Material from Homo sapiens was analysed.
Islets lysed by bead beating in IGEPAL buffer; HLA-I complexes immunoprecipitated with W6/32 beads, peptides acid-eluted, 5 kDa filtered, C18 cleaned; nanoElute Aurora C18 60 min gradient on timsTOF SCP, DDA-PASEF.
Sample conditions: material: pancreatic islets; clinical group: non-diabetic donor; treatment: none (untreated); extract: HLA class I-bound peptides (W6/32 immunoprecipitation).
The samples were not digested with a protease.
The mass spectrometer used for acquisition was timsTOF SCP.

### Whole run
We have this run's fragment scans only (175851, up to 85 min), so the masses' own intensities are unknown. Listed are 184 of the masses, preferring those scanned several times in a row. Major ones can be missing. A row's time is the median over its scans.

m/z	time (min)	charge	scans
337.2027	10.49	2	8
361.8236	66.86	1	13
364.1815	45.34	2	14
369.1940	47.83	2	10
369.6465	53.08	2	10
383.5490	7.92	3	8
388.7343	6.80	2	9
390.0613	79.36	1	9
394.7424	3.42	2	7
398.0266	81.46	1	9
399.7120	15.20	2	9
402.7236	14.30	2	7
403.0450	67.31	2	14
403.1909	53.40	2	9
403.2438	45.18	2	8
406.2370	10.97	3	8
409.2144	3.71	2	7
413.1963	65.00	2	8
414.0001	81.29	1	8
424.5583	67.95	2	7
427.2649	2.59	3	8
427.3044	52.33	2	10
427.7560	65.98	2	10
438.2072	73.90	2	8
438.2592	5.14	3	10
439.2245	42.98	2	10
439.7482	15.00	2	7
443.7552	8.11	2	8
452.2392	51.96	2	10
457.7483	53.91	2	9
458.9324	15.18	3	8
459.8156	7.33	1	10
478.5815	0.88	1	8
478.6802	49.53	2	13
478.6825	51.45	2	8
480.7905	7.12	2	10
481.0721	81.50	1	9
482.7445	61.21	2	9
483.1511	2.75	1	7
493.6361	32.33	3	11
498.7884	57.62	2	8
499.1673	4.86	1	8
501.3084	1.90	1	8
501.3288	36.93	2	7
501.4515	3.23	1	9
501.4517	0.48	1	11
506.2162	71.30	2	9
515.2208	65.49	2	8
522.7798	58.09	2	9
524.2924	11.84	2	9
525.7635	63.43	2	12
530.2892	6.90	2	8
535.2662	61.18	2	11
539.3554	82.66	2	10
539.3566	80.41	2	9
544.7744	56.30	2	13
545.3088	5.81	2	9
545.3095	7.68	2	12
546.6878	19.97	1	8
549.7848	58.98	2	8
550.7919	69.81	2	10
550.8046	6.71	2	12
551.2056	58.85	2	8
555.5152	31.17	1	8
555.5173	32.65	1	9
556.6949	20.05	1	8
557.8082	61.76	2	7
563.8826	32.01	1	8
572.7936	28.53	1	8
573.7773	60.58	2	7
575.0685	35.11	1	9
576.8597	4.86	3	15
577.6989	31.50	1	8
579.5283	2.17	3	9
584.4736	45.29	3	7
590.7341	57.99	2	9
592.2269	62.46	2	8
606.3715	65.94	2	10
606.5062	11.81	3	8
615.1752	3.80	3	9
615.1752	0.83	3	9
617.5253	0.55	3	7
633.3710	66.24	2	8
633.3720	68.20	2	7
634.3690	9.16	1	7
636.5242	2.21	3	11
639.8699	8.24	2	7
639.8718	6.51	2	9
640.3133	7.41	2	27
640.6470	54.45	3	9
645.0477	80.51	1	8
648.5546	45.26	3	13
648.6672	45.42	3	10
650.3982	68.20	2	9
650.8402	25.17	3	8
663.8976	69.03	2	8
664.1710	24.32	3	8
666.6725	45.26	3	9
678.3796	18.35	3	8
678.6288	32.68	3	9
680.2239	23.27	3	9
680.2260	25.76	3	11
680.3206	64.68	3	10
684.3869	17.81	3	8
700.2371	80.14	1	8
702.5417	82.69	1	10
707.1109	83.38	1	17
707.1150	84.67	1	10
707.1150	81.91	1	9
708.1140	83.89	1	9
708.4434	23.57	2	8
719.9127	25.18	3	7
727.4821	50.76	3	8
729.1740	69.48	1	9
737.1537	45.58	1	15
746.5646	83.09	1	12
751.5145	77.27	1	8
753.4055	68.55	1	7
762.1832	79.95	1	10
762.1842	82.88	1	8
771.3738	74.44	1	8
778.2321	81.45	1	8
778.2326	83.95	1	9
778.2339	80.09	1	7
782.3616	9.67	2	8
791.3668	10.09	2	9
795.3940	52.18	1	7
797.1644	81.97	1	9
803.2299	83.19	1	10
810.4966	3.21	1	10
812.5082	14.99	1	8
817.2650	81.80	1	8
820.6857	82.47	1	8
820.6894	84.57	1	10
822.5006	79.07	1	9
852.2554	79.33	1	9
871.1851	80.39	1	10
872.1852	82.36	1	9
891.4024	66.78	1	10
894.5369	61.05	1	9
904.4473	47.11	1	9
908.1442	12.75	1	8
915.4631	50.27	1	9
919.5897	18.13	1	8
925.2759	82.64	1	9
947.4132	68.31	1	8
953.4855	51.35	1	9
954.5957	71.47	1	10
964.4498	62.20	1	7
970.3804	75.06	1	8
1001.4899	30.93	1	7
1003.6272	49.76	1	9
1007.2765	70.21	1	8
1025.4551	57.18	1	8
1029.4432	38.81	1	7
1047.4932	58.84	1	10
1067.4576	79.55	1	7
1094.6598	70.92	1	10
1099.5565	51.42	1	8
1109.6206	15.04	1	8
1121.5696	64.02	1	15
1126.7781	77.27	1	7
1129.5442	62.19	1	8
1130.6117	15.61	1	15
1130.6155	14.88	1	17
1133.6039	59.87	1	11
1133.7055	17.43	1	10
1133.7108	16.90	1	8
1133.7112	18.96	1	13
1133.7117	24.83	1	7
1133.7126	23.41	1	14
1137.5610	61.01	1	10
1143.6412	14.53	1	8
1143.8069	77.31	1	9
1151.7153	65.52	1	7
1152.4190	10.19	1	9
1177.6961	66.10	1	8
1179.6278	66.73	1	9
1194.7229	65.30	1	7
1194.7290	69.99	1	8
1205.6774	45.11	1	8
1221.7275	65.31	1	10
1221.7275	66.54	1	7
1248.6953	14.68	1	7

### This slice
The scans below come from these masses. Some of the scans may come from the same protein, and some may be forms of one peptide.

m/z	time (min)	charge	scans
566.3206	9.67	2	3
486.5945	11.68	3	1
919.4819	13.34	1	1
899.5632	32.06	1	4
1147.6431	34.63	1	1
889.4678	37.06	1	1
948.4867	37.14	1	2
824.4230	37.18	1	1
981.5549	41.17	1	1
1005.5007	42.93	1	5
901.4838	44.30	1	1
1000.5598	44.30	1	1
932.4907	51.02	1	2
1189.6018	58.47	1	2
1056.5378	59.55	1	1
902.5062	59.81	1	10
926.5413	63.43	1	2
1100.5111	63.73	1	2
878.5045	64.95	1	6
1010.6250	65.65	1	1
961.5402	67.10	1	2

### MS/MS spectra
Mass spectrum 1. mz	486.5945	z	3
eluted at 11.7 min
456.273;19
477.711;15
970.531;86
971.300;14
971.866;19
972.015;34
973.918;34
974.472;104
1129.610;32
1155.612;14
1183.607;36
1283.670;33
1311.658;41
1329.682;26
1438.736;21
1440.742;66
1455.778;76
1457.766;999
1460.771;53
Suggested sequence: RLWPSGDRSQQK
Conf.: 90%
From: Bifunctional phosphoribosylaminoimidazole carboxylase/phosphoribosylaminoimidazole succinocarboxamide synthetase (PAICS, P22234)
Ion assignments: 1457.766 parent | 1311.658 b11 | 1183.607 b10 | 1283.670 y11-H2O | 456.273 b3 | 1155.612 a10

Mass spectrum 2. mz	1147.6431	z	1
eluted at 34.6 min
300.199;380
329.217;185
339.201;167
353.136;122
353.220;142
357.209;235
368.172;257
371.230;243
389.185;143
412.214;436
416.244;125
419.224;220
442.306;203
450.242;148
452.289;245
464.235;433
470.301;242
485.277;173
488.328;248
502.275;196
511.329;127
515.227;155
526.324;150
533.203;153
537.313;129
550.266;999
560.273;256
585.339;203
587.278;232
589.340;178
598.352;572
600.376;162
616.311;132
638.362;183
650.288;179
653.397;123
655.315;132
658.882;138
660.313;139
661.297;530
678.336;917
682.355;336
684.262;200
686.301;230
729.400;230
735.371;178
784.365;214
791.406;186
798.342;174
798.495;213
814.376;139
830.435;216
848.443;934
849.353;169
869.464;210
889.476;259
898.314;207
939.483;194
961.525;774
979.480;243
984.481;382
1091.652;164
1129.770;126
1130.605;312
Suggested sequence: SVIGLQMGTNK
Conf.: 90%
From: Calponin-3 (CNN3, Q15417)
Ion assignments: 550.266 y5 | 848.443 y8 | 678.336 y6 | 961.525 y9 | 598.352 b6 | 661.297 y6-NH3 | 984.481 b10-NH3 | 300.199 b3 | 1130.605 parent-NH3 | 452.289 b5-H2O | 470.301 b5 | 357.209 b4 | 729.400 b7 | 419.224 y4 | 830.435 y8-H2O | 869.464 b9-H2O | 442.306 a5 | 791.406 y7 | 329.217 a4 | 660.313 y6-H2O

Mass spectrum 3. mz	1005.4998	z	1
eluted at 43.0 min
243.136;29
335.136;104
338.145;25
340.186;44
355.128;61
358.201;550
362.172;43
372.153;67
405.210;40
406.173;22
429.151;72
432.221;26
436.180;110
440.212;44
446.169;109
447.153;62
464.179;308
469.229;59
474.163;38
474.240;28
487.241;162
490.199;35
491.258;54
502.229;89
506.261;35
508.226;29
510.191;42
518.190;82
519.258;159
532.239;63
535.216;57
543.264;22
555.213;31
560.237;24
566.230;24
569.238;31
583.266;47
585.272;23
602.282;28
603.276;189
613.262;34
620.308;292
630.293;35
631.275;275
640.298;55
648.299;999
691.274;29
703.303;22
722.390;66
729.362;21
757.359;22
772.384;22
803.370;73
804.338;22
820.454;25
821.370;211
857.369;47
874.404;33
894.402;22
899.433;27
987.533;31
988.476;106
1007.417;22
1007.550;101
Suggested sequence: AIYGNEPEI
Conf.: 99%
From: Aldo-keto reductase family 1 member A1 (AKR1A1, P14550)
Ion assignments: 648.299 b6 | 358.201 y3 | 464.179 internal YGNE | 620.308 a6 | 631.275 b6-NH3 | 821.370 y7 | 487.241 y4 | 519.258 b5 | 988.476 parent-NH3 | 335.136 internal YGN | 502.229 b5-NH3 | 803.370 y7-H2O | 469.229 y4-H2O | 640.298 y6-H2O | 491.258 a5 | 583.266 y5-H2O | 857.369 b8-NH3 | 340.186 y3-H2O | 405.210 b4 | 630.293 b6-H2O | 874.404 b8 | 243.136 y2-H2O | 804.338 y7-NH3

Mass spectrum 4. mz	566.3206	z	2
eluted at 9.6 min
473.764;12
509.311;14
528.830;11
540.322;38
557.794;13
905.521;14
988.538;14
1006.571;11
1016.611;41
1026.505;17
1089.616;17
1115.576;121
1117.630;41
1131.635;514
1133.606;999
Suggested sequence: no confident match

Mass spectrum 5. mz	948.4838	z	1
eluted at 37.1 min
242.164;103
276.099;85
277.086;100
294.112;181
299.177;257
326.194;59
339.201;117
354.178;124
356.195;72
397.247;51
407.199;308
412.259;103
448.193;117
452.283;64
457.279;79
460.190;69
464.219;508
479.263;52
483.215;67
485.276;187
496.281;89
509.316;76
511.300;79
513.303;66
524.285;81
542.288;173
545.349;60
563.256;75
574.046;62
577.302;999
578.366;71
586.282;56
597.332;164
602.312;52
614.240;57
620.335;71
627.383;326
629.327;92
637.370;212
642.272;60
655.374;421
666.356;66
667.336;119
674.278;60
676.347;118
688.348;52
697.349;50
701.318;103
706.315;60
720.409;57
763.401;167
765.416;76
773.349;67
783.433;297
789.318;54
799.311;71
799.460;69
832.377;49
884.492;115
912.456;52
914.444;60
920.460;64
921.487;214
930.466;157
Suggested sequence: GQSVIGLQM(+15.99)
Conf.: 99%
From: Calponin-3 (CNN3, Q15417)
Ion assignments: 577.302 y5 | 464.219 y4 | 655.374 b7 | 627.383 a7 | 407.199 y3 | 783.433 b8 | 637.370 b7-H2O | 485.276 b5 | 294.112 y2 | 542.288 b6 | 763.401 y7 | 930.466 parent-H2O | 354.178 b4-H2O | 884.492 parent-CH4SO | 412.259 internal IGLQ | 276.099 y2-H2O | 524.285 b6-H2O | 457.279 a5 | 765.416 b8-H2O | 513.303 y5-CH4SO

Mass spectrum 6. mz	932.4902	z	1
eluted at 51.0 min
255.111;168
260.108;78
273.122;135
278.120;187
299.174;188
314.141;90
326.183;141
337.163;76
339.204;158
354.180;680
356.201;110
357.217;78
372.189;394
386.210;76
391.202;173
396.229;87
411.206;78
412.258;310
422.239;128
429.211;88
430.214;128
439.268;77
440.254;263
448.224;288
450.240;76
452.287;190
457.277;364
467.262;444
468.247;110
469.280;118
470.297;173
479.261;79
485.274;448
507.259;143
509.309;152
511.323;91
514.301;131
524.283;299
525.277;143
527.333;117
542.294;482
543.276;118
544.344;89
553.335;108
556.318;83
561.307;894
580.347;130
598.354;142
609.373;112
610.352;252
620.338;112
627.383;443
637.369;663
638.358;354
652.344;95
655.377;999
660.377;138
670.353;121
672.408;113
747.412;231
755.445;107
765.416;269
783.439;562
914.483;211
Relative to scan 5, this peptide measures about 15.99 Da lighter. The peaks in common include scan 5's b5, b6, b7 and b8. Moved by the same mass: that scan's y2 to 278.120, y3 to 391.202, y4 to 448.224, y5 to 561.307, y7 to 747.412.
Suggested sequence: GQSVIGLQM
Conf.: 99%
From: Calponin-3 (CNN3, Q15417)
Ion assignments: 655.377 b7 | 561.307 y5 | 354.180 b4-H2O | 637.369 b7-H2O | 783.439 b8 | 542.294 b6 | 485.274 b5 | 467.262 b5-H2O | 627.383 a7 | 372.189 b4 | 457.277 a5 | 638.358 b7-NH3 | 412.258 internal IGLQ | 524.283 b6-H2O | 448.224 y4 | 747.412 y7 | 914.483 parent-H2O | 299.174 internal GLQ | 278.120 y2 | 391.202 y3 | 525.277 b6-H2O 13C | 660.377 y6 | 273.122 b3 | 514.301 a6 | 430.214 y4-H2O | 468.247 b5-NH3 | 755.445 a8 | 357.217 internal SVIG | 260.108 y2-H2O

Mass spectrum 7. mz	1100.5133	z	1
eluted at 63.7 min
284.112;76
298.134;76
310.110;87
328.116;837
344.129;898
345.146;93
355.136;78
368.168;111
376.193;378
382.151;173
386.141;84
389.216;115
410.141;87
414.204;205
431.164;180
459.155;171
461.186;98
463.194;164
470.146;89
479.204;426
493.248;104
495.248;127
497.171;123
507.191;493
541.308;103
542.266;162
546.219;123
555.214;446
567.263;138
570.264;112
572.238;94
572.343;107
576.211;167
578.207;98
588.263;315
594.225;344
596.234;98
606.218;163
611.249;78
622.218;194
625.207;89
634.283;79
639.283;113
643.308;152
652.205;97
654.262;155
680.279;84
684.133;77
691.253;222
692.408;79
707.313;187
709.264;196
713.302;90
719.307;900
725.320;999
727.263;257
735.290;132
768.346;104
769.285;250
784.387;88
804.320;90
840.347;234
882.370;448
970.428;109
Suggested sequence: FLDPDMYSL
Conf.: 99%
From: GPN-loop GTPase 3 (GPN3, Q9UHW5)
Ion assignments: 725.320 y6 | 719.307 b6 | 344.129 internal PDM | 328.116 internal DPD | 507.191 internal PDMY | 882.370 b7 | 376.193 b3 | 594.225 internal PDMYS | 588.263 b5 | 840.347 y7 | 707.313 y6-H2O | 459.155 internal DPDM | 497.171 internal DMYS | 570.264 b5-H2O | 410.141 internal DMY

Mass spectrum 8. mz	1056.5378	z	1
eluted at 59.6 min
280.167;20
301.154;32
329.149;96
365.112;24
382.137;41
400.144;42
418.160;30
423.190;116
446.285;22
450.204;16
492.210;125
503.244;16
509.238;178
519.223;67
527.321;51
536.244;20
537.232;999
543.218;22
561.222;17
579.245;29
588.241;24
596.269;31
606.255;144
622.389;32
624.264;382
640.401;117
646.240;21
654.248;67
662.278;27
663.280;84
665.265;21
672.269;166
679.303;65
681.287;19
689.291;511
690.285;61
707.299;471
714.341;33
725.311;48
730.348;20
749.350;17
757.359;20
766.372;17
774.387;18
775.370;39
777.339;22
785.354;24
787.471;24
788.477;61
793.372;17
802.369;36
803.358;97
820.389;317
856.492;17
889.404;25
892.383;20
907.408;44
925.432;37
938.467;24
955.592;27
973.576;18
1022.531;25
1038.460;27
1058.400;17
Suggested sequence: (-17.03)-QPVDNSTISL
Conf.: 99%
From: Calponin-3 (CNN3, Q15417)
Ion assignments: 537.232 b5 | 707.299 b7-H2O | 624.264 b6 | 820.389 b8-H2O | 509.238 a5 | 606.255 b6-H2O | 423.190 b4 | 329.149 internal VDN | 519.223 b5-H2O | 725.311 b7 | 907.408 b9-H2O | 925.432 b9 | 596.269 a6 | 418.160 internal DNST | 280.167 a3

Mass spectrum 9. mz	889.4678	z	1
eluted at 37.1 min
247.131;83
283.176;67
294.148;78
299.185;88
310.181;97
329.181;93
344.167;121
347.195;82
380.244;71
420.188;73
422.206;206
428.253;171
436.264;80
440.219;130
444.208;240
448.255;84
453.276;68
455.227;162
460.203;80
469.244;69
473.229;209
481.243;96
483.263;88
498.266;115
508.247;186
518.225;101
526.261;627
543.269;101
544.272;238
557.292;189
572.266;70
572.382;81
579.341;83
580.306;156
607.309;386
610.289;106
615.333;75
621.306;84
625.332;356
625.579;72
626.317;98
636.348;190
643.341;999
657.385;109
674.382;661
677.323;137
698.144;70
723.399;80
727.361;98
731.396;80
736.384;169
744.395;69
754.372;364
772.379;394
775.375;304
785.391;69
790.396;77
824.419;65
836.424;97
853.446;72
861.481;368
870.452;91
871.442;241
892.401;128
Suggested sequence: SQLGSAVEV
Conf.: 99%
From: STAM-binding protein (STAMBP, O95630)
Ion assignments: 643.341 b7 | 674.382 y7 | 526.261 b6-H2O | 772.379 b8 | 754.372 b8-H2O | 625.332 b7-H2O | 871.442 parent-H2O | 544.272 b6 | 473.229 b5 | 455.227 b5-H2O | 543.269 y6-H2O | 626.317 b7-NH3 | 329.181 b3 | 247.131 y2 | 785.391 y8-NH3 | 744.395 a8

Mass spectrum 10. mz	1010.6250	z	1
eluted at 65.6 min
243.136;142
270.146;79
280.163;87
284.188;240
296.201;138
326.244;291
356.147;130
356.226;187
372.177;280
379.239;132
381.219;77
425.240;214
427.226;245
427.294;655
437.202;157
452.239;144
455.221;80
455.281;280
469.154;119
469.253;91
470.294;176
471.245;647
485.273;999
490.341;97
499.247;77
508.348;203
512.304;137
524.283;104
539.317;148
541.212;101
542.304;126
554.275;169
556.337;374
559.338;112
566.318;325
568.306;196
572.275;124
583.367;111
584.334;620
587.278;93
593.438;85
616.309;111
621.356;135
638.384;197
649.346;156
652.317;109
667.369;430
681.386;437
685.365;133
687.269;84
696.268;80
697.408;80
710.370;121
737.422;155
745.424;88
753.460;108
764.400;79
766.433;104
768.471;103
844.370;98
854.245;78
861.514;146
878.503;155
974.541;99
Suggested sequence: VLLEEPVVL
Conf.: 99%
From: Aldo-keto reductase family 1 member A1 (AKR1A1, P14550)
Ion assignments: 427.294 y4 | 584.334 b5 | 681.386 b6 | 667.369 y6-H2O | 556.337 y5 | 566.318 b5-H2O | 326.244 b3 | 455.281 b4 | 372.177 internal LEE | 425.240 internal EPVV | 356.226 internal LLE | 861.514 b8-H2O | 296.201 internal PVV | 356.147 internal EEP | 455.221 internal EEPV

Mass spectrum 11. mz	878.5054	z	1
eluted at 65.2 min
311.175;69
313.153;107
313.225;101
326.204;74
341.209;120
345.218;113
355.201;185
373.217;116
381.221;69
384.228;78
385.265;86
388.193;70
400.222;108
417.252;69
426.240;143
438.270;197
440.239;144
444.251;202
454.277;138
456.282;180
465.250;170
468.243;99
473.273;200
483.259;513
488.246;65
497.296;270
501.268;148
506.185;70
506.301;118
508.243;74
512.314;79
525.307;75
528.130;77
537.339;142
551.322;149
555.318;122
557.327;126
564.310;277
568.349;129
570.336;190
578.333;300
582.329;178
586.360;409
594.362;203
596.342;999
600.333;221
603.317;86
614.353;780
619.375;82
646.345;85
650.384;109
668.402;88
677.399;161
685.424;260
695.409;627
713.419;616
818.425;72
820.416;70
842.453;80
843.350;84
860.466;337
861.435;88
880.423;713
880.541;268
Suggested sequence: GTTIAGLVF
Conf.: 99%
From: Proteasome subunit beta type-10 (PSMB10, P40306)
Ion assignments: 596.342 b7-H2O | 614.353 b7 | 695.409 b8-H2O | 713.419 b8 | 483.259 b6-H2O | 586.360 a7 | 685.424 a8 | 444.251 b5 | 473.273 a6 | 355.201 b4-H2O | 501.268 b6 | 426.240 b5-H2O | 506.301 y5 | 373.217 b4 | 345.218 a4 | 619.375 y6 | 417.252 y4-H2O

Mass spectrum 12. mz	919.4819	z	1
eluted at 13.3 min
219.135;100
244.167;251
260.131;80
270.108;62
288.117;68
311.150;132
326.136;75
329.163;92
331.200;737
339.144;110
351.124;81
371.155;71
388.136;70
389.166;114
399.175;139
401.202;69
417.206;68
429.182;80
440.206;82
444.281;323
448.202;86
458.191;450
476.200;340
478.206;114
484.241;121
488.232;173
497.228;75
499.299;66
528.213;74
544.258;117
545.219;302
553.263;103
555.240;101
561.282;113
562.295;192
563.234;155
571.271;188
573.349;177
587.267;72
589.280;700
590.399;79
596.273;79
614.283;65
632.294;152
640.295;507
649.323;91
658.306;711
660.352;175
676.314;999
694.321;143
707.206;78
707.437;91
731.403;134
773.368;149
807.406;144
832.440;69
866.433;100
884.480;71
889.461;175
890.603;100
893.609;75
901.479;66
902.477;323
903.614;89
Suggested sequence: STASELSPK
Conf.: 99%
From: MAP7 domain-containing protein 1 (MAP7D1, Q3KQU3)
Ion assignments: 676.314 b7 | 331.200 y3 | 658.306 b7-H2O | 589.280 b6 | 458.191 b5-H2O | 476.200 b5 | 444.281 y4 | 244.167 y2 | 571.271 b6-H2O | 660.352 y6 | 773.368 b8 | 731.403 y7 | 389.166 internal TASE | 561.282 a6 | 448.202 a5 | 260.131 b3 | 401.202 internal ASEL | 832.440 y8 | 288.117 internal ASE | 901.479 parent-H2O | 270.108 internal ASE-H2O

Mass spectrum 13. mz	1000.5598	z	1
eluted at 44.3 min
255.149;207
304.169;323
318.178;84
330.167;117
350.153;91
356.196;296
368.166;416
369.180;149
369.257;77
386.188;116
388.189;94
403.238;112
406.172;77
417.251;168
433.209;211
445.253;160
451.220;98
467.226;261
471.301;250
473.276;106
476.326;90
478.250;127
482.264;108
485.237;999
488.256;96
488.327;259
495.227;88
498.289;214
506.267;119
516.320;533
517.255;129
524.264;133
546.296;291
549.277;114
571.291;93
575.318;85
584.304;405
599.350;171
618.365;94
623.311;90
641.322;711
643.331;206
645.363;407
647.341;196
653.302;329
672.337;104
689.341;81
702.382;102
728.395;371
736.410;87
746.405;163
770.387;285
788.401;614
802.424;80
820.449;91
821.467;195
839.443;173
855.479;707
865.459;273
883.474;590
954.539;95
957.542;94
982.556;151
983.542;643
Suggested sequence: VLFGVETHV
Conf.: 99%
From: Isochorismatase domain-containing protein 1 (ISOC1, Q96CN7)
Ion assignments: 485.237 y4 | 641.322 y6 | 855.479 a8 | 983.542 parent-NH3 | 788.401 y7 | 883.474 b8 | 516.320 b5 | 645.363 b6 | 584.304 y5 | 728.395 b7-H2O | 304.169 internal FGV | 356.196 y3 | 770.387 y7-H2O | 865.459 b8-H2O | 467.226 y4-H2O | 488.327 a5 | 433.209 internal FGVE | 255.149 y2 | 417.251 b4 | 746.405 b7 | 982.556 parent-H2O | 330.167 internal VET | 623.311 y6-H2O | 318.178 internal LFG

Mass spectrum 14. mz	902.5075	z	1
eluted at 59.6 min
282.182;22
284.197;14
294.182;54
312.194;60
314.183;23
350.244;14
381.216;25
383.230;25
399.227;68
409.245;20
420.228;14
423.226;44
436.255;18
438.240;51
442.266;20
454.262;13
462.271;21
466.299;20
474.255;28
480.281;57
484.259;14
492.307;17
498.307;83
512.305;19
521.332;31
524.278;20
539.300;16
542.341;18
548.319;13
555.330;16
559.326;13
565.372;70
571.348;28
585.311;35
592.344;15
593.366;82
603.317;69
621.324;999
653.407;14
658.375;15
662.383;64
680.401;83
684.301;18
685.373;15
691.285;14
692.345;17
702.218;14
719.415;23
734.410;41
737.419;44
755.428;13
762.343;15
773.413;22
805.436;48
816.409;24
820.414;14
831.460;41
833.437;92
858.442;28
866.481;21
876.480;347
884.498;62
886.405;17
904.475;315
Suggested sequence: APIPTLSGF
Conf.: 99%
From: Synergin gamma (SYNRG, Q9UMZ2)
Ion assignments: 621.324 y6 | 680.401 b7 | 593.366 b6 | 565.372 a6 | 603.317 y6-H2O | 399.227 internal PTLS | 662.383 b7-H2O | 884.498 parent-H2O | 312.194 internal IPT | 480.281 b5 | 294.182 internal IPT-H2O | 423.226 y4 | 737.419 b8 | 734.410 y7 | 831.460 y8 | 719.415 b8-H2O | 282.182 b3 | 462.271 b5-H2O | 524.278 y5 | 409.245 internal PIPT

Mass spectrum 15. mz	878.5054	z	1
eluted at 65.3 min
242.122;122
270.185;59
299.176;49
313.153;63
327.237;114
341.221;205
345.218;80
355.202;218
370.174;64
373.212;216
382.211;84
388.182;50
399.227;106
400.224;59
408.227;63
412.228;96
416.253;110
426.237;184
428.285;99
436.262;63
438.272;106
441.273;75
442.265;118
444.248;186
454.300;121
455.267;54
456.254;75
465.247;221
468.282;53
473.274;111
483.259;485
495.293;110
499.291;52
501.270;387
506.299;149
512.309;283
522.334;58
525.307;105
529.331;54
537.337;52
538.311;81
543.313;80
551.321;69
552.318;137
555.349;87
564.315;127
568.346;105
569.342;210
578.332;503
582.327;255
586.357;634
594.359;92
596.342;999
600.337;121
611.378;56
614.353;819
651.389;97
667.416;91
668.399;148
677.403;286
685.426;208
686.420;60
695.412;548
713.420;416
The same precursor as scan 11 and at about the same time. Recurring here: that scan's b4, b5, b6, b7, b8 and y5.
Suggested sequence: GTTIAGLVF
Conf.: 99%
From: Proteasome subunit beta type-10 (PSMB10, P40306)
Ion assignments: 596.342 b7-H2O | 614.353 b7 | 586.357 a7 | 695.412 b8-H2O | 483.259 b6-H2O | 713.420 b8 | 501.270 b6 | 355.202 b4-H2O | 373.212 b4 | 685.426 a8 | 341.221 internal AGLV | 444.248 b5 | 426.237 b5-H2O | 506.299 y5 | 473.274 a6 | 416.253 a5 | 345.218 a4 | 686.420 a8 13C | 270.185 internal GLV

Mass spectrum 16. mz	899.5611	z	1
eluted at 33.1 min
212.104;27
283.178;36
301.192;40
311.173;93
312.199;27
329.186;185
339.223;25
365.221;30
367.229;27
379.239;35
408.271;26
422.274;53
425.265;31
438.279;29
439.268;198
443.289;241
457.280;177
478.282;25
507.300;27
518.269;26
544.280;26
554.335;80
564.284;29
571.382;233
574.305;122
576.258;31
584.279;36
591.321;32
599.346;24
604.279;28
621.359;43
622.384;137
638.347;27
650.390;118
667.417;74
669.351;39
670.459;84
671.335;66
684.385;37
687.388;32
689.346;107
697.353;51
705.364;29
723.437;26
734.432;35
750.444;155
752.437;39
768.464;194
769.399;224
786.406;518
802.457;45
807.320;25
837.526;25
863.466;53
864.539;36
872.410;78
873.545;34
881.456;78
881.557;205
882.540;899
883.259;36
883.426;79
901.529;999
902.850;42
Suggested sequence: QTVKPLTL
Conf.: 98%
From: Proteasome subunit beta type-10 (PSMB10, P40306)
Ion assignments: 882.540 parent-NH3 | 443.289 y4 | 571.382 y5 | 881.557 parent-H2O | 439.268 b4-H2O | 768.464 b7 | 329.186 b3 | 457.280 b4 | 750.444 b7-H2O | 650.390 b6-NH3 | 670.459 y6 | 554.335 b5 | 667.417 b6 | 301.192 a3 | 312.199 internal PLT

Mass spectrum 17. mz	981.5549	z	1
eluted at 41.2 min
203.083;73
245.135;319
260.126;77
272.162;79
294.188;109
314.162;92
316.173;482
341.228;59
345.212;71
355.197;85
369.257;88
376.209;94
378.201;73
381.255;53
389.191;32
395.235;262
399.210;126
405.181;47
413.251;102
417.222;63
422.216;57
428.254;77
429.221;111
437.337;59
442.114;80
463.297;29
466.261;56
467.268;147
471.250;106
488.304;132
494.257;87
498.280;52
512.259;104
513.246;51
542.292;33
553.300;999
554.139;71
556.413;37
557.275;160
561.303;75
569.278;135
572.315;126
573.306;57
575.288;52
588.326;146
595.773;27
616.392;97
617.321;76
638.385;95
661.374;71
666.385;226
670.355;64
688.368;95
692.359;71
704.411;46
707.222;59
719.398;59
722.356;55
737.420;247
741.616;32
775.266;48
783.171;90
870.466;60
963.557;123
Suggested sequence: LMAISATFK
Conf.: 99%
From: ER membrane protein complex subunit 4 (EMC4, Q5J8M3)
Ion assignments: 553.300 y5 | 316.173 b3 | 245.135 b2 | 395.235 y3 | 737.420 y7 | 666.385 y6 | 963.557 parent-H2O | 294.188 y2 | 688.368 b7 | 272.162 internal AIS | 260.126 internal SAT | 203.083 internal MA | 670.355 b7-H2O | 719.398 y7-H2O | 466.261 y4 | 498.280 b5-H2O

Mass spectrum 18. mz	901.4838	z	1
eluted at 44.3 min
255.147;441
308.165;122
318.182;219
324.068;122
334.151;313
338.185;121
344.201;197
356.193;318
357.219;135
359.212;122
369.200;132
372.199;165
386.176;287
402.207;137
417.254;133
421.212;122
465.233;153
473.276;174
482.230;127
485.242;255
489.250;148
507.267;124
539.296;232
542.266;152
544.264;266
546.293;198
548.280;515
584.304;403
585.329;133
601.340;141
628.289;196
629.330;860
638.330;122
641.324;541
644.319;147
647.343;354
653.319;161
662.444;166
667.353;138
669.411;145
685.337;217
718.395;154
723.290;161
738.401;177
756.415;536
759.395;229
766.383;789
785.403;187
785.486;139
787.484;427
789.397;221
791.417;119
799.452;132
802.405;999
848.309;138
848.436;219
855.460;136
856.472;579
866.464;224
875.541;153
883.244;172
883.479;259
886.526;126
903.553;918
Against scan 13, this peptide measures about 99.08 Da lighter. Shared peaks include that scan's y2, y3, y4, y5 and y6. Shifted by that mass: that scan's b4 to 318.182 (b3 here), b5 to 417.254 (b4 here), b6 to 546.293 (b5 here), b7 to 647.343 (b6 here).
Suggested sequence: LFGVETHV
Conf.: 99%
From: Isochorismatase domain-containing protein 1 (ISOC1, Q96CN7)
Ion assignments: 629.330 b6-H2O | 766.383 b7-H2O | 641.324 y6 | 255.147 y2 | 584.304 y5 | 647.343 b6 | 356.193 y3 | 883.479 parent-H2O | 485.242 y4 | 318.182 b3 | 546.293 b5 | 417.254 b4 | 338.185 y3-H2O

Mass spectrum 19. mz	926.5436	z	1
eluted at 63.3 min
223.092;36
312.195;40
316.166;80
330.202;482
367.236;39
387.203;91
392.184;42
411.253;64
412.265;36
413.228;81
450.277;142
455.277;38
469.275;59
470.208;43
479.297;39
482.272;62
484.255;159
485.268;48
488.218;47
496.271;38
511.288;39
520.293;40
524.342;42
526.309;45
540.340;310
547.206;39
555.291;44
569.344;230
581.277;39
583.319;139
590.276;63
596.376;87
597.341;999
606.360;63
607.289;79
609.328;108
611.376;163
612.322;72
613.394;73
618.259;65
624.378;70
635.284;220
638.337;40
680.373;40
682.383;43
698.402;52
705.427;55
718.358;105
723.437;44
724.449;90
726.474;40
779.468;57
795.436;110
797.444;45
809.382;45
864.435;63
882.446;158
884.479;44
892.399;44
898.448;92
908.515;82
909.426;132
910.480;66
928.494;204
Suggested sequence: FPAAPIPTL
Conf.: 99%
From: Synergin gamma (SYNRG, Q9UMZ2)
Ion assignments: 597.341 b6 | 330.202 y3 | 540.340 y5 | 569.344 a6 | 611.376 y6 | 484.255 b5 | 450.277 internal PAAPI | 795.436 b8 | 387.203 b4 | 908.515 parent-H2O | 316.166 b3 | 779.468 y8 | 312.195 y3-H2O

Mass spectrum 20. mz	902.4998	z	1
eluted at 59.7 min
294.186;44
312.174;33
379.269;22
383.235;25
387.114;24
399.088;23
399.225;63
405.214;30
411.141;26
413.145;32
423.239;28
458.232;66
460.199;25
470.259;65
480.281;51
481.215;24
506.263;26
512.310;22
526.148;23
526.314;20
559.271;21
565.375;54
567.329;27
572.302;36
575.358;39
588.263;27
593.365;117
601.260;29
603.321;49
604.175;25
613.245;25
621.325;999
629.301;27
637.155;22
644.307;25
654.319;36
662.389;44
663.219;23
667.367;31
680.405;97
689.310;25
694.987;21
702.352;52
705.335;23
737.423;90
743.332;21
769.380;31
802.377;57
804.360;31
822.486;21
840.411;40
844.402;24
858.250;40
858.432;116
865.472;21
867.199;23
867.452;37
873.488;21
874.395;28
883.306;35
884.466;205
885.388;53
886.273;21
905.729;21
Same precursor as scan 14 and at about the same time. The peaks in common include that scan's b5, b6, b7, b8 and y6.
Suggested sequence: APIPTLSGF
Conf.: 99%
From: Synergin gamma (SYNRG, Q9UMZ2)
Ion assignments: 621.325 y6 | 884.466 parent-H2O | 593.365 b6 | 680.405 b7 | 737.423 b8 | 399.225 internal PTLS | 565.375 a6 | 480.281 b5 | 603.321 y6-H2O | 662.389 b7-H2O | 575.358 b6-H2O | 405.214 y4-H2O | 506.263 y5-H2O

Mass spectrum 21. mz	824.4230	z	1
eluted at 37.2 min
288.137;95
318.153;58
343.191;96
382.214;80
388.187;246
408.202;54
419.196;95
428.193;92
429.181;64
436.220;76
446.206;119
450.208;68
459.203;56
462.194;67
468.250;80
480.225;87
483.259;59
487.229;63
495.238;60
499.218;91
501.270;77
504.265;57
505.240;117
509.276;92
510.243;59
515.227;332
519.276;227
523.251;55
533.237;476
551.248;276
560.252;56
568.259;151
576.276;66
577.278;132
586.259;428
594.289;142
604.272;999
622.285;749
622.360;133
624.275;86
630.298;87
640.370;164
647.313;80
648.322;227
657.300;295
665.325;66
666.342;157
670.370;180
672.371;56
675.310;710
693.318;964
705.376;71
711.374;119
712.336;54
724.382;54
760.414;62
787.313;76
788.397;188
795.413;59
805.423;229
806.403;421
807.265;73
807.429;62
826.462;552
Suggested sequence: ASFTGSAAI
Conf.: 99%
From: Histone-lysine N-methyltransferase EHMT2 (EHMT2, Q96KQ7)
Ion assignments: 604.272 b7-H2O | 693.318 b8 | 622.285 b7 | 675.310 b8-H2O | 533.237 b6-H2O | 806.403 parent-H2O | 551.248 b6 | 648.322 y7-H2O | 519.276 y6 | 666.342 y7 | 594.289 a7 | 446.206 b5-H2O | 343.191 y4-H2O | 501.270 y6-H2O | 665.325 a8 | 523.251 a6

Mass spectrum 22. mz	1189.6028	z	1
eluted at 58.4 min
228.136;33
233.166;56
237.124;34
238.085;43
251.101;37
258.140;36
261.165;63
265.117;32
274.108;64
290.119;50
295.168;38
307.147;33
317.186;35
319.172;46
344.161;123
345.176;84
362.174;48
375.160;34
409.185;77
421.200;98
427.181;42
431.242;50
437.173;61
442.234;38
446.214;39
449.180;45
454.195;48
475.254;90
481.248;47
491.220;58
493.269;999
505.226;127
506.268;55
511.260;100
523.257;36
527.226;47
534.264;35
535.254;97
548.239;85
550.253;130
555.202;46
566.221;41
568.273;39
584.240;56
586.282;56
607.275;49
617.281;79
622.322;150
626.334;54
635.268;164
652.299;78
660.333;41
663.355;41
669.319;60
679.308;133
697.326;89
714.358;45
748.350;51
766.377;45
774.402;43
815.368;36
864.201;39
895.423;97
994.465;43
Suggested sequence: FLYSGEPTYL
Conf.: 99%
From: Bis(monoacylglycero)phosphate synthase CLN5 (CLN5, O75503)
Ion assignments: 493.269 y4 | 622.322 y5 | 679.308 y6 | 550.253 b5-H2O | 344.161 internal PTY-H2O | 511.260 b4 | 895.423 b8 | 475.254 y4-H2O | 697.326 b6 | 274.108 internal SGE | 261.165 b2 | 437.173 internal YSGE | 491.220 internal EPTY | 233.166 a2 | 748.350 y7-H2O | 362.174 internal PTY | 766.377 y7 | 568.273 b5 | 295.168 y2 | 251.101 internal YS | 237.124 internal TY-CO | 265.117 internal TY

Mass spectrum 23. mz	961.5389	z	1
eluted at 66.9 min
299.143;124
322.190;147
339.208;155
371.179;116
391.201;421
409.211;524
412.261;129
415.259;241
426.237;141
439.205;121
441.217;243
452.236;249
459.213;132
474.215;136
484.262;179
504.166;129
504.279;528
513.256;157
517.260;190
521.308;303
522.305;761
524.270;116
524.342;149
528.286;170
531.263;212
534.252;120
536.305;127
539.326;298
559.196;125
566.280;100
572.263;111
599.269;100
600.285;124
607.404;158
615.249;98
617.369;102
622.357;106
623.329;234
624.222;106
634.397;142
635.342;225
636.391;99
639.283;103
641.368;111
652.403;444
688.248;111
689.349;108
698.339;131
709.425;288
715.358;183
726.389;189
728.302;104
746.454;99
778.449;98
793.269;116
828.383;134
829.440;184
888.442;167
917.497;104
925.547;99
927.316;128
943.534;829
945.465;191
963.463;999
Suggested sequence: QPISLLGSF
Conf.: 95%
From: Rho guanine nucleotide exchange factor 35 (ARHGEF35, A5YM69) (or a close relative)
Ion assignments: 943.534 parent-H2O | 522.305 b5-NH3 | 409.211 b4-NH3 | 652.403 b6 | 521.308 b5-H2O | 539.326 b5 | 709.425 b7 | 623.329 y6 | 339.208 b3 | 524.342 internal PISLL | 634.397 b6-H2O | 426.237 b4 | 536.305 y5 | 778.449 b8-H2O

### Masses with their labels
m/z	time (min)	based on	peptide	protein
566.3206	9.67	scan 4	unknown	-
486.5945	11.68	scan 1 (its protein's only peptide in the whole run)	RLWPSGDRSQQK	PAICS (rests on one peptide)
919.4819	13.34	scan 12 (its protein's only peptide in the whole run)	STASELSPK	MAP7D1 (rests on one peptide)
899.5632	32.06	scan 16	QTVKPLTL	PSMB10
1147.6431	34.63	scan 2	SVIGLQMGTNK	CNN3
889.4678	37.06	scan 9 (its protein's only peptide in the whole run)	SQLGSAVEV	STAMBP (rests on one peptide)
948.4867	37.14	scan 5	GQSVIGLQM(+15.99)	CNN3
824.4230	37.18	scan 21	ASFTGSAAI	EHMT2
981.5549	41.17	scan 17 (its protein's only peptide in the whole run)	LMAISATFK	EMC4 (rests on one peptide)
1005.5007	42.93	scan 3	AIYGNEPEI	AKR1A1
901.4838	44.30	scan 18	LFGVETHV	ISOC1
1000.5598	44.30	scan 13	VLFGVETHV	ISOC1
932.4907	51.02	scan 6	GQSVIGLQM	CNN3
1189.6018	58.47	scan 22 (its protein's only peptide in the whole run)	FLYSGEPTYL	CLN5 (rests on one peptide)
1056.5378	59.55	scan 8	(-17.03)-QPVDNSTISL	CNN3
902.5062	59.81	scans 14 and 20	APIPTLSGF	SYNRG
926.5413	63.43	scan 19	FPAAPIPTL	SYNRG
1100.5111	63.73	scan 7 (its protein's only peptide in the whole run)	FLDPDMYSL	GPN3 (rests on one peptide)
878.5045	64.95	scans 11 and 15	GTTIAGLVF	PSMB10
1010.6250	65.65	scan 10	VLLEEPVVL	AKR1A1
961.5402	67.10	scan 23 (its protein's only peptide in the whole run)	QPISLLGSF	ARHGEF35 (or a close relative) (rests on one peptide)

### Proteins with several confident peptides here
- Scans 2, 5, 6 and 8: 3 peptides of Calponin-3 (CNN3, Q15417). These scans cover residues 160-172 and 236-245 of its 329 residues.
- Scans 3 and 10: 2 peptides of Aldo-keto reductase family 1 member A1 (AKR1A1, P14550). These scans cover residues 48-56 and 227-235 of its 325 residues.
- Scans 11, 15 and 16: 2 peptides of Proteasome subunit beta type-10 (PSMB10, P40306). These scans cover residues 39-47 and 253-260 of its 273 residues.
- Scans 13 and 18: 2 peptides of Isochorismatase domain-containing protein 1 (ISOC1, Q96CN7). These scans cover residues 206-214 of its 298 residues.
- Scans 14, 19 and 20: 2 peptides of Synergin gamma (SYNRG, Q9UMZ2). These scans cover residues 380-391 of its 1314 residues.